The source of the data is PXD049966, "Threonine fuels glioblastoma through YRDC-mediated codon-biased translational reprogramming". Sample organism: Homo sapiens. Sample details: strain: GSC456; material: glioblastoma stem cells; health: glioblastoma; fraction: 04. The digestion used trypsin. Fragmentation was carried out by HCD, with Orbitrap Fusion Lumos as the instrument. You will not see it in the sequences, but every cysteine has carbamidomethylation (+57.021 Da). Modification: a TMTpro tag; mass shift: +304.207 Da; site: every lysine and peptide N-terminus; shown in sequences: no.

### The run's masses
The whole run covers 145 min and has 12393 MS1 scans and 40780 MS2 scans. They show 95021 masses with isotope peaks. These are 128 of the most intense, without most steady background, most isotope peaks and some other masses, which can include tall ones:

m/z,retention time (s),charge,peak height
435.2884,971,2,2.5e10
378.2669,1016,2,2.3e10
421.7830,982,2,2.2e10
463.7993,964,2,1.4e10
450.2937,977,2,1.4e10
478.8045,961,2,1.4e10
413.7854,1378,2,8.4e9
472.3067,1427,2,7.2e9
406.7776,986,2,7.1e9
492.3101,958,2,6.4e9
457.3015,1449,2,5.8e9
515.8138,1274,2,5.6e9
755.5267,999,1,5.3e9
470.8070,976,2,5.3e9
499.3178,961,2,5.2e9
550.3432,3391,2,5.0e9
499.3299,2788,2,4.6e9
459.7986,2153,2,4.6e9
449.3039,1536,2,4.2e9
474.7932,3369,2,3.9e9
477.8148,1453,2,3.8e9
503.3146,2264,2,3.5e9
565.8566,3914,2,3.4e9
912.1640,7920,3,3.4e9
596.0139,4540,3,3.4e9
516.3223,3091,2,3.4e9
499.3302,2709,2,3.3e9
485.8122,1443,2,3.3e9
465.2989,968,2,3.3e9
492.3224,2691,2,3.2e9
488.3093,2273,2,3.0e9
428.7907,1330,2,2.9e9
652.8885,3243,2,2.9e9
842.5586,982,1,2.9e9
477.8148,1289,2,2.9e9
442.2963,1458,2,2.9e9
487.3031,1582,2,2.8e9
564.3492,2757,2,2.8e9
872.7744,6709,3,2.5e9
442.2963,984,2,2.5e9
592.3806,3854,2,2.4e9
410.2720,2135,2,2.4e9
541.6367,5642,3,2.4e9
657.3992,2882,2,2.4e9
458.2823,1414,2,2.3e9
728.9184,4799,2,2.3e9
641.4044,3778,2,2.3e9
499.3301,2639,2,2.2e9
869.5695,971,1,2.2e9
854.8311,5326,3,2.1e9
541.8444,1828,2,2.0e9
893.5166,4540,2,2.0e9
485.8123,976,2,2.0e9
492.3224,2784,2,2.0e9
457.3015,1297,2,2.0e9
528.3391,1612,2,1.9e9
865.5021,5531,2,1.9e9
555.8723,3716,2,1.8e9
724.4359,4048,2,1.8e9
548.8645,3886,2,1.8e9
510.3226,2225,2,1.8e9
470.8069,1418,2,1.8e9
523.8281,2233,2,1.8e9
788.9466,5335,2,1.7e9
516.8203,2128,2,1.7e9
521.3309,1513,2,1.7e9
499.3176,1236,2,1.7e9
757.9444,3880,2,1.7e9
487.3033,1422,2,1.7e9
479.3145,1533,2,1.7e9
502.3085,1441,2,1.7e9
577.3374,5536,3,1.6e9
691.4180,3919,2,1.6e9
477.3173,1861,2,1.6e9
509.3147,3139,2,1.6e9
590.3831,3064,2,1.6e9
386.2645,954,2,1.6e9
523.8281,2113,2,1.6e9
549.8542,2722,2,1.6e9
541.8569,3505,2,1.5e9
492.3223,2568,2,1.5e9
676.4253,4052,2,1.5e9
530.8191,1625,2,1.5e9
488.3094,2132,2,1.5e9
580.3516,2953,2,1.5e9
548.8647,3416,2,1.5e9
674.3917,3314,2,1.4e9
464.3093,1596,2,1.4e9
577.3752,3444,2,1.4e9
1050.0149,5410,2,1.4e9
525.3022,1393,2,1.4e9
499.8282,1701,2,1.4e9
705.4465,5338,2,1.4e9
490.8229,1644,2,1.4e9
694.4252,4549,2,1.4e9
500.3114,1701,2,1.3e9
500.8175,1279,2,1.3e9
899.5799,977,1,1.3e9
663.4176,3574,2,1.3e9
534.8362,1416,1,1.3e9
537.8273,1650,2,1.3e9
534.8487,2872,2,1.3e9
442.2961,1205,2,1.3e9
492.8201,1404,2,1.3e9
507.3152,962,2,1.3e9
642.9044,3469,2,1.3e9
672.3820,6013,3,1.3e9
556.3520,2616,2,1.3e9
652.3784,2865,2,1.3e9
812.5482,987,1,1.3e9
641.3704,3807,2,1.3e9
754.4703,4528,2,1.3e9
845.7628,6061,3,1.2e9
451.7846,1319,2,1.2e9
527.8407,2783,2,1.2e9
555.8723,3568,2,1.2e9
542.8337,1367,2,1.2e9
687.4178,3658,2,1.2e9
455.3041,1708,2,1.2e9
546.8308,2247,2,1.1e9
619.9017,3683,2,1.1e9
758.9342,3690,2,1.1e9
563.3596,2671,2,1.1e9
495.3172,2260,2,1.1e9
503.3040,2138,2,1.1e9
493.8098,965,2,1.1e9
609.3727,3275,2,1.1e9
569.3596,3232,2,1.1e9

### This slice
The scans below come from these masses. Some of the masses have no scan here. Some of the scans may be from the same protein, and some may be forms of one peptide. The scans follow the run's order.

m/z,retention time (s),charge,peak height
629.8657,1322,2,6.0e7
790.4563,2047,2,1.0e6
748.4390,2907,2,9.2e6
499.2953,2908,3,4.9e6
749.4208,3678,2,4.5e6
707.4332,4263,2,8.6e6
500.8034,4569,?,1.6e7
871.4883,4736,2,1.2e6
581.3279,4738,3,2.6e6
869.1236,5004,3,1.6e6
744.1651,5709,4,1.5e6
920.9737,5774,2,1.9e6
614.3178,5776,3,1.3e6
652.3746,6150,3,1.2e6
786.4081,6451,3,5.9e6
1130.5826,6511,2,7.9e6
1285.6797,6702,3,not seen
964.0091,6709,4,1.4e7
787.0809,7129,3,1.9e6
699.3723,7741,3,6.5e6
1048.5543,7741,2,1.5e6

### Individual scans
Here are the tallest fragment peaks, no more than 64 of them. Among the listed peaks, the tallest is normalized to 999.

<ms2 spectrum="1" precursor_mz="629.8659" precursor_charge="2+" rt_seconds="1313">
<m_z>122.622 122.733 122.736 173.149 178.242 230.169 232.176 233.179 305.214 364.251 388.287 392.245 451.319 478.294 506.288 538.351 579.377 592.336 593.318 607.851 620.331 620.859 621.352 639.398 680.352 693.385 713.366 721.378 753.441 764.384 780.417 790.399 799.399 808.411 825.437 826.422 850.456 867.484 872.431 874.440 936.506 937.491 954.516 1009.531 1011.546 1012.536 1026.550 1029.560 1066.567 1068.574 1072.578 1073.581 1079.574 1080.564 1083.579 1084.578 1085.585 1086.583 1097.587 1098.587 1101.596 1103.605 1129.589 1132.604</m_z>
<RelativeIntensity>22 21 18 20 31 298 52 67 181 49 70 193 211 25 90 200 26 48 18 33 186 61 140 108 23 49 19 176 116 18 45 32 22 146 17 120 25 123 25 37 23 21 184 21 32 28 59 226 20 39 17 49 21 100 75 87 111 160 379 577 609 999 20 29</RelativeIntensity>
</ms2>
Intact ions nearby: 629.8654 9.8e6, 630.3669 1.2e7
Top candidate: no confident match

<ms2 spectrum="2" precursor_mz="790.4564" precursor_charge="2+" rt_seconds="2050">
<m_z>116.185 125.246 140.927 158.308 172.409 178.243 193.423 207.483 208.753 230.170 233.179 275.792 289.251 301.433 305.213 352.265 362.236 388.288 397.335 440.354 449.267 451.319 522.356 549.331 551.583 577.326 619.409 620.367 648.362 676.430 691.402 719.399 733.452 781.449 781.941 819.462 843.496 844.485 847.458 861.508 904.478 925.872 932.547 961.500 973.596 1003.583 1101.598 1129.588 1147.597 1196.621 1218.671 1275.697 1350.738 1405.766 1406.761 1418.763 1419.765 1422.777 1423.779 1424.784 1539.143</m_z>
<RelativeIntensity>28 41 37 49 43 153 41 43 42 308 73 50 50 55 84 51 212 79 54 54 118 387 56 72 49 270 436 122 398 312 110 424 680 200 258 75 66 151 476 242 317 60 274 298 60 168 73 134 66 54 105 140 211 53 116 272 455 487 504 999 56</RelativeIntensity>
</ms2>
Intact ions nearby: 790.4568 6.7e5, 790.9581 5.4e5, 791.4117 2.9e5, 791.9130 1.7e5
Top candidate: GSQAAQGGPAK
Confidence: almost certain
From: Calcium/calmodulin-dependent protein kinase kinase 1 (CAMKK1, Q8N5S9)
Identified fragments: 733.452 (y5), 847.458 (b6), 619.409 (y3), 719.399 (b5), 648.362 (b4), 451.319 (y1), 904.478 (b7), 676.430 (y4), 961.500 (b8), 932.547 (y7), 577.326 (b3), 781.941 (precursor-NH3²⁺), 861.508 (y6), 362.236 (b1), 781.449 (precursor-H2O²⁺), 1003.583 (y8), 844.485 (y6-NH3), 1129.588 (b10), 620.367 (a4), 449.267 (b2), 691.402 (a5), 1218.671 (y10), 305.213 (cleaved tag), 819.462 (a6), 1101.598 (a10), 549.331 (a3), 522.356 (y2)

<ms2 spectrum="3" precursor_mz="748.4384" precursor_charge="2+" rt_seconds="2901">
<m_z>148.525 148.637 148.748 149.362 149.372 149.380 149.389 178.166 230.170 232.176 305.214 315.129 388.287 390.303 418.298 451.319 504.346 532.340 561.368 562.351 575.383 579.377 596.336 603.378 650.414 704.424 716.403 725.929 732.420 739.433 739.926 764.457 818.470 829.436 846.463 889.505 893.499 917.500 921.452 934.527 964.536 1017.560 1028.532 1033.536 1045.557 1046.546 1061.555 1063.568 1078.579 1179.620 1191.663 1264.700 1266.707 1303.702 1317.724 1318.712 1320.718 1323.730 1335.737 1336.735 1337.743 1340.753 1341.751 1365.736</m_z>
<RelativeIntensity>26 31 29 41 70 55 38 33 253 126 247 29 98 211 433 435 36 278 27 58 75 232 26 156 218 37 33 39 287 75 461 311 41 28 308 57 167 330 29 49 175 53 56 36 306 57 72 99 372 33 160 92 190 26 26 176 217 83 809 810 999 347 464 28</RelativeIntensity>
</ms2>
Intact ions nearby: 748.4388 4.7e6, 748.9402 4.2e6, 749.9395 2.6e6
Top candidate: LNAENAQK
Confidence: almost certain
From: Ran-specific GTPase-activating protein (RANBP1, P43487)
Identified fragments: 739.926 (precursor-NH3²⁺), 451.319 (y1), 418.298 (b1), 1078.579 (y7), 917.500 (b6), 764.457 (y4), 846.463 (b5), 1045.557 (b7), 732.420 (b4), 532.340 (b2), 305.214 (cleaved tag), 579.377 (y2), 650.414 (y3), 390.303 (a1), 964.536 (y6), 893.499 (y5), 603.378 (b3), 739.433 (precursor-H2O²⁺), 575.383 (a3), 1061.555 (y7-NH3), 562.351 (y2-NH3), 889.505 (a6), 1028.532 (b7-NH3), 1017.560 (a7), 818.470 (a5), 704.424 (a4), 504.346 (a2), 315.129 (internal NAE), 829.436 (b5-NH3), 561.368 (y2-H2O)

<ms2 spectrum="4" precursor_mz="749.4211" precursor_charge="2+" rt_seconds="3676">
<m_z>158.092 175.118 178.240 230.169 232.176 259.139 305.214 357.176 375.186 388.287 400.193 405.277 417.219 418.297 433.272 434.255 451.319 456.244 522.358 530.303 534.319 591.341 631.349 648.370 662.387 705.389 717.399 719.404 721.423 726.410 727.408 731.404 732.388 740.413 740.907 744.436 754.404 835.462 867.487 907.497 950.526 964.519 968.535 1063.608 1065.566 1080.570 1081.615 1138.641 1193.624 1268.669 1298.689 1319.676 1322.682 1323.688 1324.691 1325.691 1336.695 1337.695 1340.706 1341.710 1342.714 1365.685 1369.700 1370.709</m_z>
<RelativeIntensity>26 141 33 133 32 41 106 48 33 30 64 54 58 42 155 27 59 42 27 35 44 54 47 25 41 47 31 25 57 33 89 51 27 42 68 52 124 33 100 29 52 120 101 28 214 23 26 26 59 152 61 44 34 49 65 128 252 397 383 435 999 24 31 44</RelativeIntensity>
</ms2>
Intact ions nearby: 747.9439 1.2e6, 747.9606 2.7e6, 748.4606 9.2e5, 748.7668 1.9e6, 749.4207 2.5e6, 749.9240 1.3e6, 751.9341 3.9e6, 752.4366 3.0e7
Top candidate: QTGYLTIGGQR
Confidence: almost certain
From: Dual specificity mitogen-activated protein kinase kinase 7 (MAP2K7, O14733)
Identified fragments: 1065.566 (y10), 433.272 (b1), 175.118 (y1), 754.404 (b4), 964.519 (y9), 305.214 (cleaved tag), 968.535 (b6), 867.487 (b5), 727.408 (y7-NH3), 740.907 (precursor-NH3²⁺), 400.193 (y4-NH3), 417.219 (y4), 591.341 (b3), 405.277 (a1), 744.436 (y7), 950.526 (b6-H2O), 631.349 (y6), 534.319 (b2), 740.413 (precursor-H2O²⁺), 530.303 (y5), 726.410 (a4), 907.497 (y8), 1063.608 (b7-H2O), 1081.615 (b7), 1138.641 (b8), 158.092 (y1-NH3)

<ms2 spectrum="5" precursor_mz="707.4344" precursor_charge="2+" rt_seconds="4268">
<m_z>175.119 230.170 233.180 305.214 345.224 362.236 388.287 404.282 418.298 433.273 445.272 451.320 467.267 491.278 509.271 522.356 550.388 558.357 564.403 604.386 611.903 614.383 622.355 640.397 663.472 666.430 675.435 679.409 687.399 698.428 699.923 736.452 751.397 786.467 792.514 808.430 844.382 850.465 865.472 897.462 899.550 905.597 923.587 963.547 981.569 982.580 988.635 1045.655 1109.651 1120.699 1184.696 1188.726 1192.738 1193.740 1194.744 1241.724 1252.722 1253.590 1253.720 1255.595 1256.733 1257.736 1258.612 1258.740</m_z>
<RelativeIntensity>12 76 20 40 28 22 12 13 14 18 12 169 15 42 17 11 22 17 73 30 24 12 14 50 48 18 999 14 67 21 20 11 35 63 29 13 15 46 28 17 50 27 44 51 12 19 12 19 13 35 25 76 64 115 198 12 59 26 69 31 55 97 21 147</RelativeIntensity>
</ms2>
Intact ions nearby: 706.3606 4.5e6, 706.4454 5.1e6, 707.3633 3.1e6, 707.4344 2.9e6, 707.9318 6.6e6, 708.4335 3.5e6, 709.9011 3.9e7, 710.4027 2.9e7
Top candidate: GM(ox)LEVIK
Confidence: almost certain
From: N-acylneuraminate-9-phosphatase (NANP, Q8TBE9)
Identified fragments: 675.435 (precursor-CH4SO²⁺), 451.320 (y1), 564.403 (y2), 687.399 (b4-CH4SO), 786.467 (b5-CH4SO), 963.547 (b6), 899.550 (b6-CH4SO), 663.472 (y3), 850.465 (b5), 305.214 (cleaved tag), 751.397 (b4), 792.514 (y4), 905.597 (y5), 362.236 (b1), 698.428 (precursor-H2O²⁺), 509.271 (b2), 558.357 (b3-CH4SO), 622.355 (b3), 988.635 (y6-CH4SO), 445.272 (b2-CH4SO)

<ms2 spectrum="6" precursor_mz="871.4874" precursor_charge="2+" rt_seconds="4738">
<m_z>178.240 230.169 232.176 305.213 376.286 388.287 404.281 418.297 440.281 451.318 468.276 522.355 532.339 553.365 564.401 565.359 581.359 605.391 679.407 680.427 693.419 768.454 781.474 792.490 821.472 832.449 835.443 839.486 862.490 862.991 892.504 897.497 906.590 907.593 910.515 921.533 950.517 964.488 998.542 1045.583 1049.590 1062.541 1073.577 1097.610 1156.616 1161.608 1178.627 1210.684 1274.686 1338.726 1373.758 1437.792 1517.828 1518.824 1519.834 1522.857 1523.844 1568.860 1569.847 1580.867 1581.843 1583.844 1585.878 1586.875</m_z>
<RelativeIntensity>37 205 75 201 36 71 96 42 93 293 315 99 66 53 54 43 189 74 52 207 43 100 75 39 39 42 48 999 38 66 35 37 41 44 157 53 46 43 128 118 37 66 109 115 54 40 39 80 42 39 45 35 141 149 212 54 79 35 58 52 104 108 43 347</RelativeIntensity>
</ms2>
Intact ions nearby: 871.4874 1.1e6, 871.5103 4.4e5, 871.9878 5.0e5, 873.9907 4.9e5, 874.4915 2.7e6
Top candidate: YIVTEYM(ox)AK
Confidence: almost certain
From: Tyrosine-protein kinase CSK (CSK, P41240)
Identified fragments: 839.486 (precursor-CH4SO²⁺), 468.276 (b1), 451.318 (y1), 680.427 (b3), 305.213 (cleaved tag), 581.359 (b2), 910.515 (b5), 998.542 (y6-CH4SO), 1045.583 (a6), 1097.610 (y7-CH4SO), 1073.577 (b6), 768.454 (y4-CH4SO), 522.355 (y2), 440.281 (a1), 781.474 (b4), 605.391 (y3-CH4SO), 1062.541 (y6), 1156.616 (b7-CH4SO), 553.365 (a2), 1274.686 (y8), 832.449 (y4), 1161.608 (y7), 897.497 (y5-CH4SO), 892.504 (b5-H2O)

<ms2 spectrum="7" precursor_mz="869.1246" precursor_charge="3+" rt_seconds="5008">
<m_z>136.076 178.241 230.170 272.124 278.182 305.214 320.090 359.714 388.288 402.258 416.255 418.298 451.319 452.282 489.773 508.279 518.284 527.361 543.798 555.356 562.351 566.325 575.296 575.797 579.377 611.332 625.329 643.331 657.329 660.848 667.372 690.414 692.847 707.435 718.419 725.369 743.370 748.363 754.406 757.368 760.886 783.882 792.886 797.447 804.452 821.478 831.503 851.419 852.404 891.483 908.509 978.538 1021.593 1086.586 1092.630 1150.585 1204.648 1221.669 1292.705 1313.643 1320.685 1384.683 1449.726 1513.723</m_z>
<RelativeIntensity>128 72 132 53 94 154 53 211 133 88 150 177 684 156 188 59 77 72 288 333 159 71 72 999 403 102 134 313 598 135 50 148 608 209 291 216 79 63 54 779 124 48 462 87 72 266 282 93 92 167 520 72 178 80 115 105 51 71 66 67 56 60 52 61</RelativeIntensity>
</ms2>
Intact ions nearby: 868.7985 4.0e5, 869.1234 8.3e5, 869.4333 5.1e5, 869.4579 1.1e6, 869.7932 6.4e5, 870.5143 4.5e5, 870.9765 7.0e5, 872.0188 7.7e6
Top candidate: LHYIM(ox)GDYAEALSNQQK
Confidence: almost certain
From: Clustered mitochondria protein homolog (CLUH, O75153)
Identified fragments: 575.797 (b7²⁺), 757.368 (b10²⁺), 451.319 (y1), 692.847 (b9²⁺), 657.329 (b8²⁺), 908.509 (y5), 792.886 (b11²⁺), 579.377 (y2), 555.356 (b2), 718.419 (b3), 831.503 (b4), 821.478 (y4), 359.714 (b3²⁺), 707.435 (y3), 489.773 (b5²⁺), 1021.593 (y6), 418.298 (b1), 891.483 (y5-NH3), 562.351 (y2-NH3), 305.214 (cleaved tag), 416.255 (b4²⁺), 136.076 (immonium Y), 1092.630 (y7), 1150.585 (b7), 278.182 (b2²⁺), 1086.586 (b7-CH4SO), 518.284 (b6²⁺), 804.452 (y4-NH3), 978.538 (b5), 527.361 (a2), 1221.669 (y8), 1313.643 (b8), 1292.705 (y9), 748.363 (b10-H2O²⁺), 1513.723 (b10), 1384.683 (b9), 1320.685 (b9-CH4SO), 320.090 (internal M(ox)GD), 272.124 (internal AEA), 1449.726 (b10-CH4SO), 1204.648 (y8-NH3), 783.882 (b11-H2O²⁺)

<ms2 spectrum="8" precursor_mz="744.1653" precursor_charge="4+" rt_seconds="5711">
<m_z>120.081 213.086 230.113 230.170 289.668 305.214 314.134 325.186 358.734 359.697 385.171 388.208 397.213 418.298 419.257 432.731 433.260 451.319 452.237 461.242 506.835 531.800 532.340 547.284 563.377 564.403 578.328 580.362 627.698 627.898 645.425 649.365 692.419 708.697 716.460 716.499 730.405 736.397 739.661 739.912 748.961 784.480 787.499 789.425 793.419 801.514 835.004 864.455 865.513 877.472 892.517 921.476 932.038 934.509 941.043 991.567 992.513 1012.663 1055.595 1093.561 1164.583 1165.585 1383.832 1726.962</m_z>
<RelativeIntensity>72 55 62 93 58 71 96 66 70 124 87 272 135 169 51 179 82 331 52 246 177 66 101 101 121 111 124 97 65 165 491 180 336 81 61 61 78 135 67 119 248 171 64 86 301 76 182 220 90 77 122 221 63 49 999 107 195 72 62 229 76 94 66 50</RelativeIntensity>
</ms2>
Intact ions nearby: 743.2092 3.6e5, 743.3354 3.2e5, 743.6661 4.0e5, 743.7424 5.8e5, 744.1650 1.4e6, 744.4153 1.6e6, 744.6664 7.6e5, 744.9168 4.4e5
Top candidate: LCASGAGATPDTAIEEIKEK
Confidence: almost certain
From: Cytosolic Fe-S cluster assembly factor NUBP1 (NUBP1, P53384)
Identified fragments: 941.043 (y11²⁺), 692.419 (y6²⁺), 451.319 (y1), 793.419 (b5), 748.961 (y7²⁺), 1093.561 (b9), 921.476 (b7), 864.455 (b6), 992.513 (b8), 835.004 (y9²⁺), 649.365 (b3), 506.835 (y3²⁺), 784.480 (y8²⁺), 418.298 (b1), 627.898 (y5²⁺), 736.397 (b4), 578.328 (b2), 892.517 (y10²⁺), 563.377 (y4²⁺), 739.912 (precursor-NH3⁴⁺), 991.567 (y12²⁺), 580.362 (y2), 314.134 (internal TPD), 385.171 (internal ATPD), 1012.663 (y3), 305.214 (cleaved tag), 739.661 (precursor-H2O⁴⁺), 1383.832 (y6), 627.698 (y11³⁺), 932.038 (y11-H2O²⁺), 1055.595 (y14²⁺), 230.113 (internal GAT), 213.086 (internal PD)

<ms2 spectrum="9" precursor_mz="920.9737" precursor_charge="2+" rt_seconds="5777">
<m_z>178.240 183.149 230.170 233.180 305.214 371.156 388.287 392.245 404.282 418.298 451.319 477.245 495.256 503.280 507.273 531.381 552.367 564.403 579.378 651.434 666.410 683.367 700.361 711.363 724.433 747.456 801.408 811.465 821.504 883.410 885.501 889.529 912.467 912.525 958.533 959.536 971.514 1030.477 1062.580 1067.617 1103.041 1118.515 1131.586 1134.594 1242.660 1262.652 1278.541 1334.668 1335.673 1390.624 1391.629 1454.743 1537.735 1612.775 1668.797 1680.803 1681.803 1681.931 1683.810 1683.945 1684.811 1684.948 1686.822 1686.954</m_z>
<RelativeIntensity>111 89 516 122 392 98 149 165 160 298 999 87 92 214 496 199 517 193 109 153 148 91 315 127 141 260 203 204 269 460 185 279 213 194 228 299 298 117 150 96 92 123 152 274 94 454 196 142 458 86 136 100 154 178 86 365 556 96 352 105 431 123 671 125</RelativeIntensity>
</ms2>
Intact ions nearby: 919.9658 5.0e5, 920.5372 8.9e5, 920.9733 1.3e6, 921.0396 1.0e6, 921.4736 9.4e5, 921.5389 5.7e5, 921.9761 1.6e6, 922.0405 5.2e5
Top candidate: SDGFGDFSCLK
Confidence: almost certain
From: Transcriptional repressor NF-X1 (NFX1, Q12986)
Identified fragments: 451.319 (y1), 507.273 (b2), 883.410 (b6), 305.214 (cleaved tag), 958.533 (y5), 912.467 (precursor-NH3²⁺), 811.465 (y4), 564.403 (y2), 392.245 (b1), 1334.668 (y9), 724.433 (y3), 1391.629 (b10+i), 711.363 (b4), 1030.477 (b7), 683.367 (a4), 1390.624 (b10)

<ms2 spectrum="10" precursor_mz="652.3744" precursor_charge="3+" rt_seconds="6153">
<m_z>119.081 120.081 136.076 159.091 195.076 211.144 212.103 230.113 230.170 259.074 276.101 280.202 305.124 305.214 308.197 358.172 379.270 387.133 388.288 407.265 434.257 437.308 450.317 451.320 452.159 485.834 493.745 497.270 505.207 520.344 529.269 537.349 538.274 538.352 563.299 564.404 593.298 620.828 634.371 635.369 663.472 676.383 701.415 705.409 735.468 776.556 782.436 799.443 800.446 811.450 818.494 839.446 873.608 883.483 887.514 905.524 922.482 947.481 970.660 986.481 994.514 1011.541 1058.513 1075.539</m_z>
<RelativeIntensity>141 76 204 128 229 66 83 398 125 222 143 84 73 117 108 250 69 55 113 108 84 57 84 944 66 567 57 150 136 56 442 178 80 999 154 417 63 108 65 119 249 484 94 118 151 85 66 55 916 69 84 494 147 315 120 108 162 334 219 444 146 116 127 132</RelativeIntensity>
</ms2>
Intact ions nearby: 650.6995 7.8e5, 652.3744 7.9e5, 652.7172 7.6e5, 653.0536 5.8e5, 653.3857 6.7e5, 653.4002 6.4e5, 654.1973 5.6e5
Top candidate: EISALSWEGGGLK
Confidence: almost certain
From: WD repeat-containing protein 35 (WDR35, Q9P2L0)
Identified fragments: 451.320 (y1), 564.404 (y2), 735.468 (y5), 159.091 (immonium W), 887.514 (b6-H2O), 705.409 (b4), 305.214 (cleaved tag), 905.524 (b6), 434.257 (b1), 818.494 (b5), 634.371 (b3)
Likely interfering peptide: EELYM(ox)PPLVIK, charge 3, m/z 652.72; its peaks: 563.299 (b2), 663.472 (y3), 676.383 (b3), 776.556 (y4), 839.446 (b4), 873.608 (y5), 970.660 (y6), 986.481 (b5)

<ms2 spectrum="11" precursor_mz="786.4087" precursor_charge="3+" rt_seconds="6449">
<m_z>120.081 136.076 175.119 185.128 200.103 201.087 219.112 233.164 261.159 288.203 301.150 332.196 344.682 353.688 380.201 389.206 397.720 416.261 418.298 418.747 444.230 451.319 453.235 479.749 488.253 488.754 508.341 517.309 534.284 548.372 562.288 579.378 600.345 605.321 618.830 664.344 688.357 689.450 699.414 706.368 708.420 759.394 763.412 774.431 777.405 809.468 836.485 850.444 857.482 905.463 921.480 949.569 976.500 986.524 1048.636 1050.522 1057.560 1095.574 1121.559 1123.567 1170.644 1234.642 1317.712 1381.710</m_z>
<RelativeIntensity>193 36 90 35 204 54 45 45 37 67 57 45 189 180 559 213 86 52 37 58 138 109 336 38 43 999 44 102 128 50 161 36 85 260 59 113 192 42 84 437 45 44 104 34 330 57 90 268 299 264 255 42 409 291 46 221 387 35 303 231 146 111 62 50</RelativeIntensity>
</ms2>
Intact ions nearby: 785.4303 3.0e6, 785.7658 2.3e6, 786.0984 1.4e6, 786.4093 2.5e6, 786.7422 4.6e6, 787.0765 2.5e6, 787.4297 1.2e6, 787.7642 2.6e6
Top candidate: NDATAQAFLAEASVM(ox)TQLR
Confidence: almost certain
From: Tyrosine-protein kinase CSK (CSK, P41240)
Identified fragments: 706.368 (b4), 976.500 (b7), 1057.560 (y10-CH4SO), 777.405 (b5), 1121.559 (y10), 857.482 (y8-CH4SO), 986.524 (y9-CH4SO), 850.444 (y7), 905.463 (b6), 605.321 (b3), 921.480 (y8), 1123.567 (b8), 1050.522 (y9), 200.103 (internal AQ), 120.081 (immonium F), 688.357 (b4-H2O), 1170.644 (y11-CH4SO), 534.284 (b2), 664.344 (y5), 1234.642 (y11), 763.412 (y6), 517.309 (y4), 175.119 (y1), 600.345 (y5-CH4SO), 699.414 (y6-CH4SO), 288.203 (y2), 1317.712 (y12-CH4SO), 301.150 (internal TAQ), 201.087 (internal AE), 416.261 (y3), 1381.710 (y12), 332.196 (internal AFL), 219.112 (internal AF), 233.164 (internal FL-CO), 759.394 (b5-H2O), 261.159 (internal FL), 185.128 (internal LA), 1095.574 (a8)

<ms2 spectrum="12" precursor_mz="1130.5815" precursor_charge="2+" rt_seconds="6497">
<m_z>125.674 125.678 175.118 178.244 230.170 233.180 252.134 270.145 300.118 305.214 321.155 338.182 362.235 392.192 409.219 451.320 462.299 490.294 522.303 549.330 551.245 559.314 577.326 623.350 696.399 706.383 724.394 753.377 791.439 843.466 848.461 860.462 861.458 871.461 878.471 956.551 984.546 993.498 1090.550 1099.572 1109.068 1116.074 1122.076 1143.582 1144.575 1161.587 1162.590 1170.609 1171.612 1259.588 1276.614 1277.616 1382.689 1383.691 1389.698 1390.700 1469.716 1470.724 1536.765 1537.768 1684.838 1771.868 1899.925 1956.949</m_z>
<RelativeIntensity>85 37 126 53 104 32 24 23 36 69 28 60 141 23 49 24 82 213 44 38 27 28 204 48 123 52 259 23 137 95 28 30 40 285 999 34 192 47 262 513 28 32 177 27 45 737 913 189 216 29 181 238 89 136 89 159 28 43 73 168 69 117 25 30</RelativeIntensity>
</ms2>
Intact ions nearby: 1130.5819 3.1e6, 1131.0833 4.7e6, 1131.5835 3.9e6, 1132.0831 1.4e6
Top candidate: GQSFFIDAPDSPATLAYR
Confidence: almost certain
From: Cytosolic Fe-S cluster assembly factor NUBP1 (NUBP1, P53384)
Identified fragments: 878.471 (y8), 1162.590 (y11+i), 1161.587 (y11), 1099.572 (b7), 871.461 (b5), 1090.550 (y10), 724.394 (b4), 1277.616 (y12+i), 1171.612 (b8+i), 490.294 (b2), 577.326 (b3), 984.546 (b6), 1170.609 (b8), 1276.614 (y12), 1122.076 (precursor-NH3²⁺), 362.235 (b1), 791.439 (y7), 1383.691 (b10+i), 175.118 (y1), 696.399 (a4), 843.466 (a5), 1389.698 (y13), 1382.689 (b10), 462.299 (a2), 1536.765 (y14), 305.214 (cleaved tag), 338.182 (y2), 706.383 (b4-H2O), 409.219 (y3), 623.350 (y5), 993.498 (y9), 522.303 (y4), 1470.724 (b11+i), 549.330 (a3), 300.118 (internal PDS), 956.551 (a6), 860.462 (y8-H2O), 1259.588 (y12-NH3), 321.155 (y2-NH3), 559.314 (b3-H2O), 1469.716 (b11), 1143.582 (y11-H2O), 252.134 (internal PAT-H2O), 392.192 (y3-NH3), 270.145 (internal PAT)

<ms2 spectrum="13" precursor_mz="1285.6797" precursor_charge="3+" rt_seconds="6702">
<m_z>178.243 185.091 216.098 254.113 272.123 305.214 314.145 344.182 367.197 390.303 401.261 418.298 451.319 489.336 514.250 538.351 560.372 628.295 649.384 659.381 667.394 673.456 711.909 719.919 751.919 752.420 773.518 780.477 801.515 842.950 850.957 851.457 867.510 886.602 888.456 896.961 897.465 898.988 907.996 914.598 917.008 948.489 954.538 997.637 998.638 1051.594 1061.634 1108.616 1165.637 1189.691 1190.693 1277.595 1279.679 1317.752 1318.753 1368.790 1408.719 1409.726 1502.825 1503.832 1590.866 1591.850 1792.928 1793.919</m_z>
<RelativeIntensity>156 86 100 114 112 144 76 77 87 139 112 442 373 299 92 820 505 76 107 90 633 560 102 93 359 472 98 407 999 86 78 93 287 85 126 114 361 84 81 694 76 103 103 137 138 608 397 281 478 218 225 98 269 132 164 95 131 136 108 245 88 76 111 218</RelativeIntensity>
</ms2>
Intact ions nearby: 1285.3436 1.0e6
Top candidate: LAALQLM(ox)QQNASQLETPSSLENGGPSSLESK via the M+2 peak
Confidence: almost certain
From: Clustered mitochondria protein homolog (CLUH, O75153)
Identified fragments: 801.515 (b5), 538.351 (y2), 914.598 (b6), 667.394 (y3), 1051.594 (y7), 673.456 (b4), 560.372 (b3), 1165.637 (y9), 418.298 (b1), 780.477 (y4), 1061.634 (b7), 451.319 (y1), 897.465 (y15²⁺+i), 489.336 (b2), 867.510 (y5), 1108.616 (y8), 1279.679 (y10), 1503.832 (b11+i), 1190.693 (b8+i), 1793.919 (y15+i), 1189.691 (b8), 1318.753 (b9+i), 305.214 (cleaved tag), 390.303 (a1), 998.638 (b7-CH4SO+i), 997.637 (b7-CH4SO), 1409.726 (y11+i), 1317.752 (b9), 1408.719 (y11), 888.456 (y15-NH3²⁺), 896.961 (y15²⁺), 254.113 (internal PSS-H2O), 272.123 (internal PSS), 1792.928 (y15), 1502.825 (b11), 649.384 (y3-H2O), 954.538 (y6), 216.098 (internal SQ), 773.518 (a5), 514.250 (internal PSSLE), 185.091 (internal PS), 886.602 (a6), 344.182 (internal LET), 314.145 (internal QNA), 628.295 (internal PSSLEN)

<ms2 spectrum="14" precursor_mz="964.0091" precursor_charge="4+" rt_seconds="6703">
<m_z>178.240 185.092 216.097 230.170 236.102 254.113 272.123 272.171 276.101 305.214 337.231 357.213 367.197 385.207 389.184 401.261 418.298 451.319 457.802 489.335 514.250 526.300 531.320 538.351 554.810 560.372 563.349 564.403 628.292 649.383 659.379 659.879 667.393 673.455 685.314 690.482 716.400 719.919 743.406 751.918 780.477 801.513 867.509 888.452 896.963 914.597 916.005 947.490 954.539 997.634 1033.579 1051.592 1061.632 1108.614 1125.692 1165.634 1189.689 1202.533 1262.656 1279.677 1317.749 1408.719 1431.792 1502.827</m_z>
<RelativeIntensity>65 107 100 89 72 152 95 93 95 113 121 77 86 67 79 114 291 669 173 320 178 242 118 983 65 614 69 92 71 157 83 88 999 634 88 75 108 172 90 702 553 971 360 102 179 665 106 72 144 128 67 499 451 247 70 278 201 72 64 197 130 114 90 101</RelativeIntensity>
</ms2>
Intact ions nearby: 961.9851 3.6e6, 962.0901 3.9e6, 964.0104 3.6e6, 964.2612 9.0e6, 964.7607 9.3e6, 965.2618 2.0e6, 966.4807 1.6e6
Top candidate: LAALQLM(ox)QQNASQLETPSSLENGGPSSLESK
Confidence: almost certain
From: Clustered mitochondria protein homolog (CLUH, O75153)
Identified fragments: 667.393 (y3), 538.351 (y2), 801.513 (b5), 451.319 (y1), 914.597 (b6), 673.455 (b4), 560.372 (b3), 780.477 (y4), 1051.592 (y7), 1061.632 (b7), 867.509 (y5), 489.335 (b2), 418.298 (b1), 1165.634 (y9), 1108.614 (y8), 526.300 (y7²⁺), 1189.689 (b8), 1279.677 (y10), 896.963 (y15²⁺), 514.250 (internal PSSLE), 649.383 (y3-H2O), 254.113 (internal PSS-H2O), 954.539 (y6), 1317.749 (b9), 997.634 (b7-CH4SO), 1408.719 (y11), 305.214 (cleaved tag), 185.092 (internal PS), 888.452 (y15-NH3²⁺), 1502.827 (b11), 216.097 (internal SQ), 276.101 (internal M(ox)Q), 272.123 (internal PSS), 1431.792 (b10), 389.184 (internal QLM(ox)), 947.490 (y16²⁺), 628.292 (internal PSSLEN), 1125.692 (b8-CH4SO), 1033.579 (y7-H2O), 385.207 (internal PSSL), 554.810 (y8²⁺), 1262.656 (y10-NH3)

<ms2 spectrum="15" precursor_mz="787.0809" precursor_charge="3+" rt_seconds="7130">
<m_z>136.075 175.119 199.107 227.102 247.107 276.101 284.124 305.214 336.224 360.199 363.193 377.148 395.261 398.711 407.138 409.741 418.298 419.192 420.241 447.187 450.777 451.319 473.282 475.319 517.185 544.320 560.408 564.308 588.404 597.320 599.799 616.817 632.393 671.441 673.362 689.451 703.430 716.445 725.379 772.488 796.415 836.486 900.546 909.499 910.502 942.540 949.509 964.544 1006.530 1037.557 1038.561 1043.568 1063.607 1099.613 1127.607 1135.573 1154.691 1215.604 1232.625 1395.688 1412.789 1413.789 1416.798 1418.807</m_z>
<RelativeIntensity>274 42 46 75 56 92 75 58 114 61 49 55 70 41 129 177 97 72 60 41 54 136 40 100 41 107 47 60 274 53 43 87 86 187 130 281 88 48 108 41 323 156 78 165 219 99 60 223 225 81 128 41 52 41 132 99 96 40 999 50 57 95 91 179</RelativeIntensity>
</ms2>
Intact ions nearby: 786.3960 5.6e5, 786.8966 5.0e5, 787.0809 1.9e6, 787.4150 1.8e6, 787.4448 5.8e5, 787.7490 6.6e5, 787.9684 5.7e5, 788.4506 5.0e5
Top candidate: LGLTM(ox)QYPEGYLEALANR
Confidence: almost certain
From: E3 ubiquitin-protein ligase UHRF1 (UHRF1, Q96T88)
Identified fragments: 1232.625 (y11), 689.451 (b4), 136.075 (immonium Y), 588.404 (b3), 1006.530 (y9), 964.544 (b6), 671.441 (b4-H2O), 836.486 (b5), 1127.607 (b7), 673.362 (y6), 544.320 (y5), 475.319 (b2), 1135.573 (y10), 418.298 (b1), 276.101 (internal M(ox)Q), 616.817 (y11²⁺), 900.546 (b6-CH4SO), 227.102 (internal PE), 284.124 (internal PEG), 419.192 (internal GLTM(ox)), 360.199 (y3), 949.509 (y8), 305.214 (cleaved tag), 377.148 (internal TM(ox)Q), 1063.607 (b7-CH4SO), 1395.688 (y12), 560.408 (a3), 199.107 (internal PE-CO), 175.119 (y1), 1099.613 (a7), 447.187 (internal YPEG), 772.488 (b5-CH4SO), 1215.604 (y11-NH3), 473.282 (y4)

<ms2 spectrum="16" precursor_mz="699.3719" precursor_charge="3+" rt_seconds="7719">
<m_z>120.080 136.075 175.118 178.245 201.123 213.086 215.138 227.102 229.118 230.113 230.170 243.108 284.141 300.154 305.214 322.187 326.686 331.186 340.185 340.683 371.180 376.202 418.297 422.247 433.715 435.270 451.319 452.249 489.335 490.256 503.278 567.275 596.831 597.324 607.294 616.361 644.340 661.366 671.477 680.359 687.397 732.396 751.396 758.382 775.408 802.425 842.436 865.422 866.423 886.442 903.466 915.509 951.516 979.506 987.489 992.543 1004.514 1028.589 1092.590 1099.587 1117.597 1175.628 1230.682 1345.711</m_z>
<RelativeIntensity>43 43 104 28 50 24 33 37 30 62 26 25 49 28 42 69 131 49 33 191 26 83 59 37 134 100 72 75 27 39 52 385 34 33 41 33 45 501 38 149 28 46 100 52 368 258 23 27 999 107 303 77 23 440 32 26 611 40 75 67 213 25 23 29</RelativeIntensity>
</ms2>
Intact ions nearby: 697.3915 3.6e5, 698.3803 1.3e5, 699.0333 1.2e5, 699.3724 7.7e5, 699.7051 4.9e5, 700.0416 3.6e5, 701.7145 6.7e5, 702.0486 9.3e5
Top candidate: M(ox)DLADLLTQNPELFR
Confidence: almost certain
From: Ubiquitin/ISG15-conjugating enzyme E2 L6 (UBE2L6, O14933)
Identified fragments: 866.423 (b5), 1004.514 (y8), 661.366 (y5), 979.506 (b6), 567.275 (b2), 775.408 (y6), 903.466 (y7), 802.425 (b5-CH4SO), 1117.597 (y9), 680.359 (b3), 886.442 (y7-NH3), 175.118 (y1), 751.396 (b4), 435.270 (y3), 915.509 (b6-CH4SO), 452.249 (b1), 1092.590 (b7), 322.187 (y2), 1099.587 (y9-H2O), 230.113 (internal TQ), 503.278 (b2-CH4SO), 758.382 (y6-NH3), 201.123 (internal DL-CO), 331.186 (y5²⁺), 644.340 (y5-NH3), 120.080 (immonium F), 305.214 (cleaved tag), 1028.589 (b7-CH4SO), 227.102 (internal PE), 215.138 (internal LT), 616.361 (b3-CH4SO), 340.185 (internal PEL), 987.489 (y8-NH3), 229.118 (internal DL), 1345.711 (y11), 300.154 (internal DLA), 687.397 (b4-CH4SO), 1175.628 (b8-H2O), 243.108 (internal QN), 951.516 (a6), 1230.682 (y10)

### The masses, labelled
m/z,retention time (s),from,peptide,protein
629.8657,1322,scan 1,unlabelled,-
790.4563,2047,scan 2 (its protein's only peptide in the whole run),GSQAAQGGPAK,CAMKK1 (rests on one peptide)
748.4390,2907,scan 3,LNAENAQK,RANBP1
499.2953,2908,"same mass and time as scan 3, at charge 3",LNAENAQK,RANBP1
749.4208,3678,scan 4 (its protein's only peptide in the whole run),QTGYLTIGGQR,MAP2K7 (rests on one peptide)
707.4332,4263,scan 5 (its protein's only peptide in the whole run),GM(ox)LEVIK,NANP (rests on one peptide)
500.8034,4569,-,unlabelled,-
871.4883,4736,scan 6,YIVTEYM(ox)AK,CSK
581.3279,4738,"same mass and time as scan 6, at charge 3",YIVTEYM(ox)AK,CSK
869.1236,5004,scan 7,LHYIM(ox)GDYAEALSNQQK,CLUH
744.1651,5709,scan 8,LCASGAGATPDTAIEEIKEK,NUBP1
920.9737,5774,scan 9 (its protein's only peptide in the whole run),SDGFGDFSCLK,NFX1 (rests on one peptide)
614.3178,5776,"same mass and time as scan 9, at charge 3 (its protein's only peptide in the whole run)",SDGFGDFSCLK,NFX1 (rests on one peptide)
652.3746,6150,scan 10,EISALSWEGGGLK,WDR35
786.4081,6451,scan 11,NDATAQAFLAEASVM(ox)TQLR,CSK
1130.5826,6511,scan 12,GQSFFIDAPDSPATLAYR,NUBP1
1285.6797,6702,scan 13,LAALQLM(ox)QQNASQLETPSSLENGGPSSLESK via the M+2 peak,CLUH
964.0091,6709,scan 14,LAALQLM(ox)QQNASQLETPSSLENGGPSSLESK,CLUH
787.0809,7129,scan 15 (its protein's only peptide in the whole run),LGLTM(ox)QYPEGYLEALANR,UHRF1 (rests on one peptide)
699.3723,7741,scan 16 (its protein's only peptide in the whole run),M(ox)DLADLLTQNPELFR,UBE2L6 (rests on one peptide)
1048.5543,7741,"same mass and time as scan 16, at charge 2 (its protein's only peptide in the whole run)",M(ox)DLADLLTQNPELFR,UBE2L6 (rests on one peptide)

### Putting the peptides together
- Scans 6 and 11: 2 peptides of Tyrosine-protein kinase CSK (CSK, P41240). These scans cover residues 226-244 and 263-271 of its 450 residues.
- Scans 7, 13 and 14: 2 peptides of Clustered mitochondria protein homolog (CLUH, O75153). These scans cover residues 623-653 and 1029-1045 of its 1309 residues.
- Scans 8 and 12: 2 peptides of Cytosolic Fe-S cluster assembly factor NUBP1 (NUBP1, P53384). These scans cover residues 30-49 and 280-297 of its 320 residues.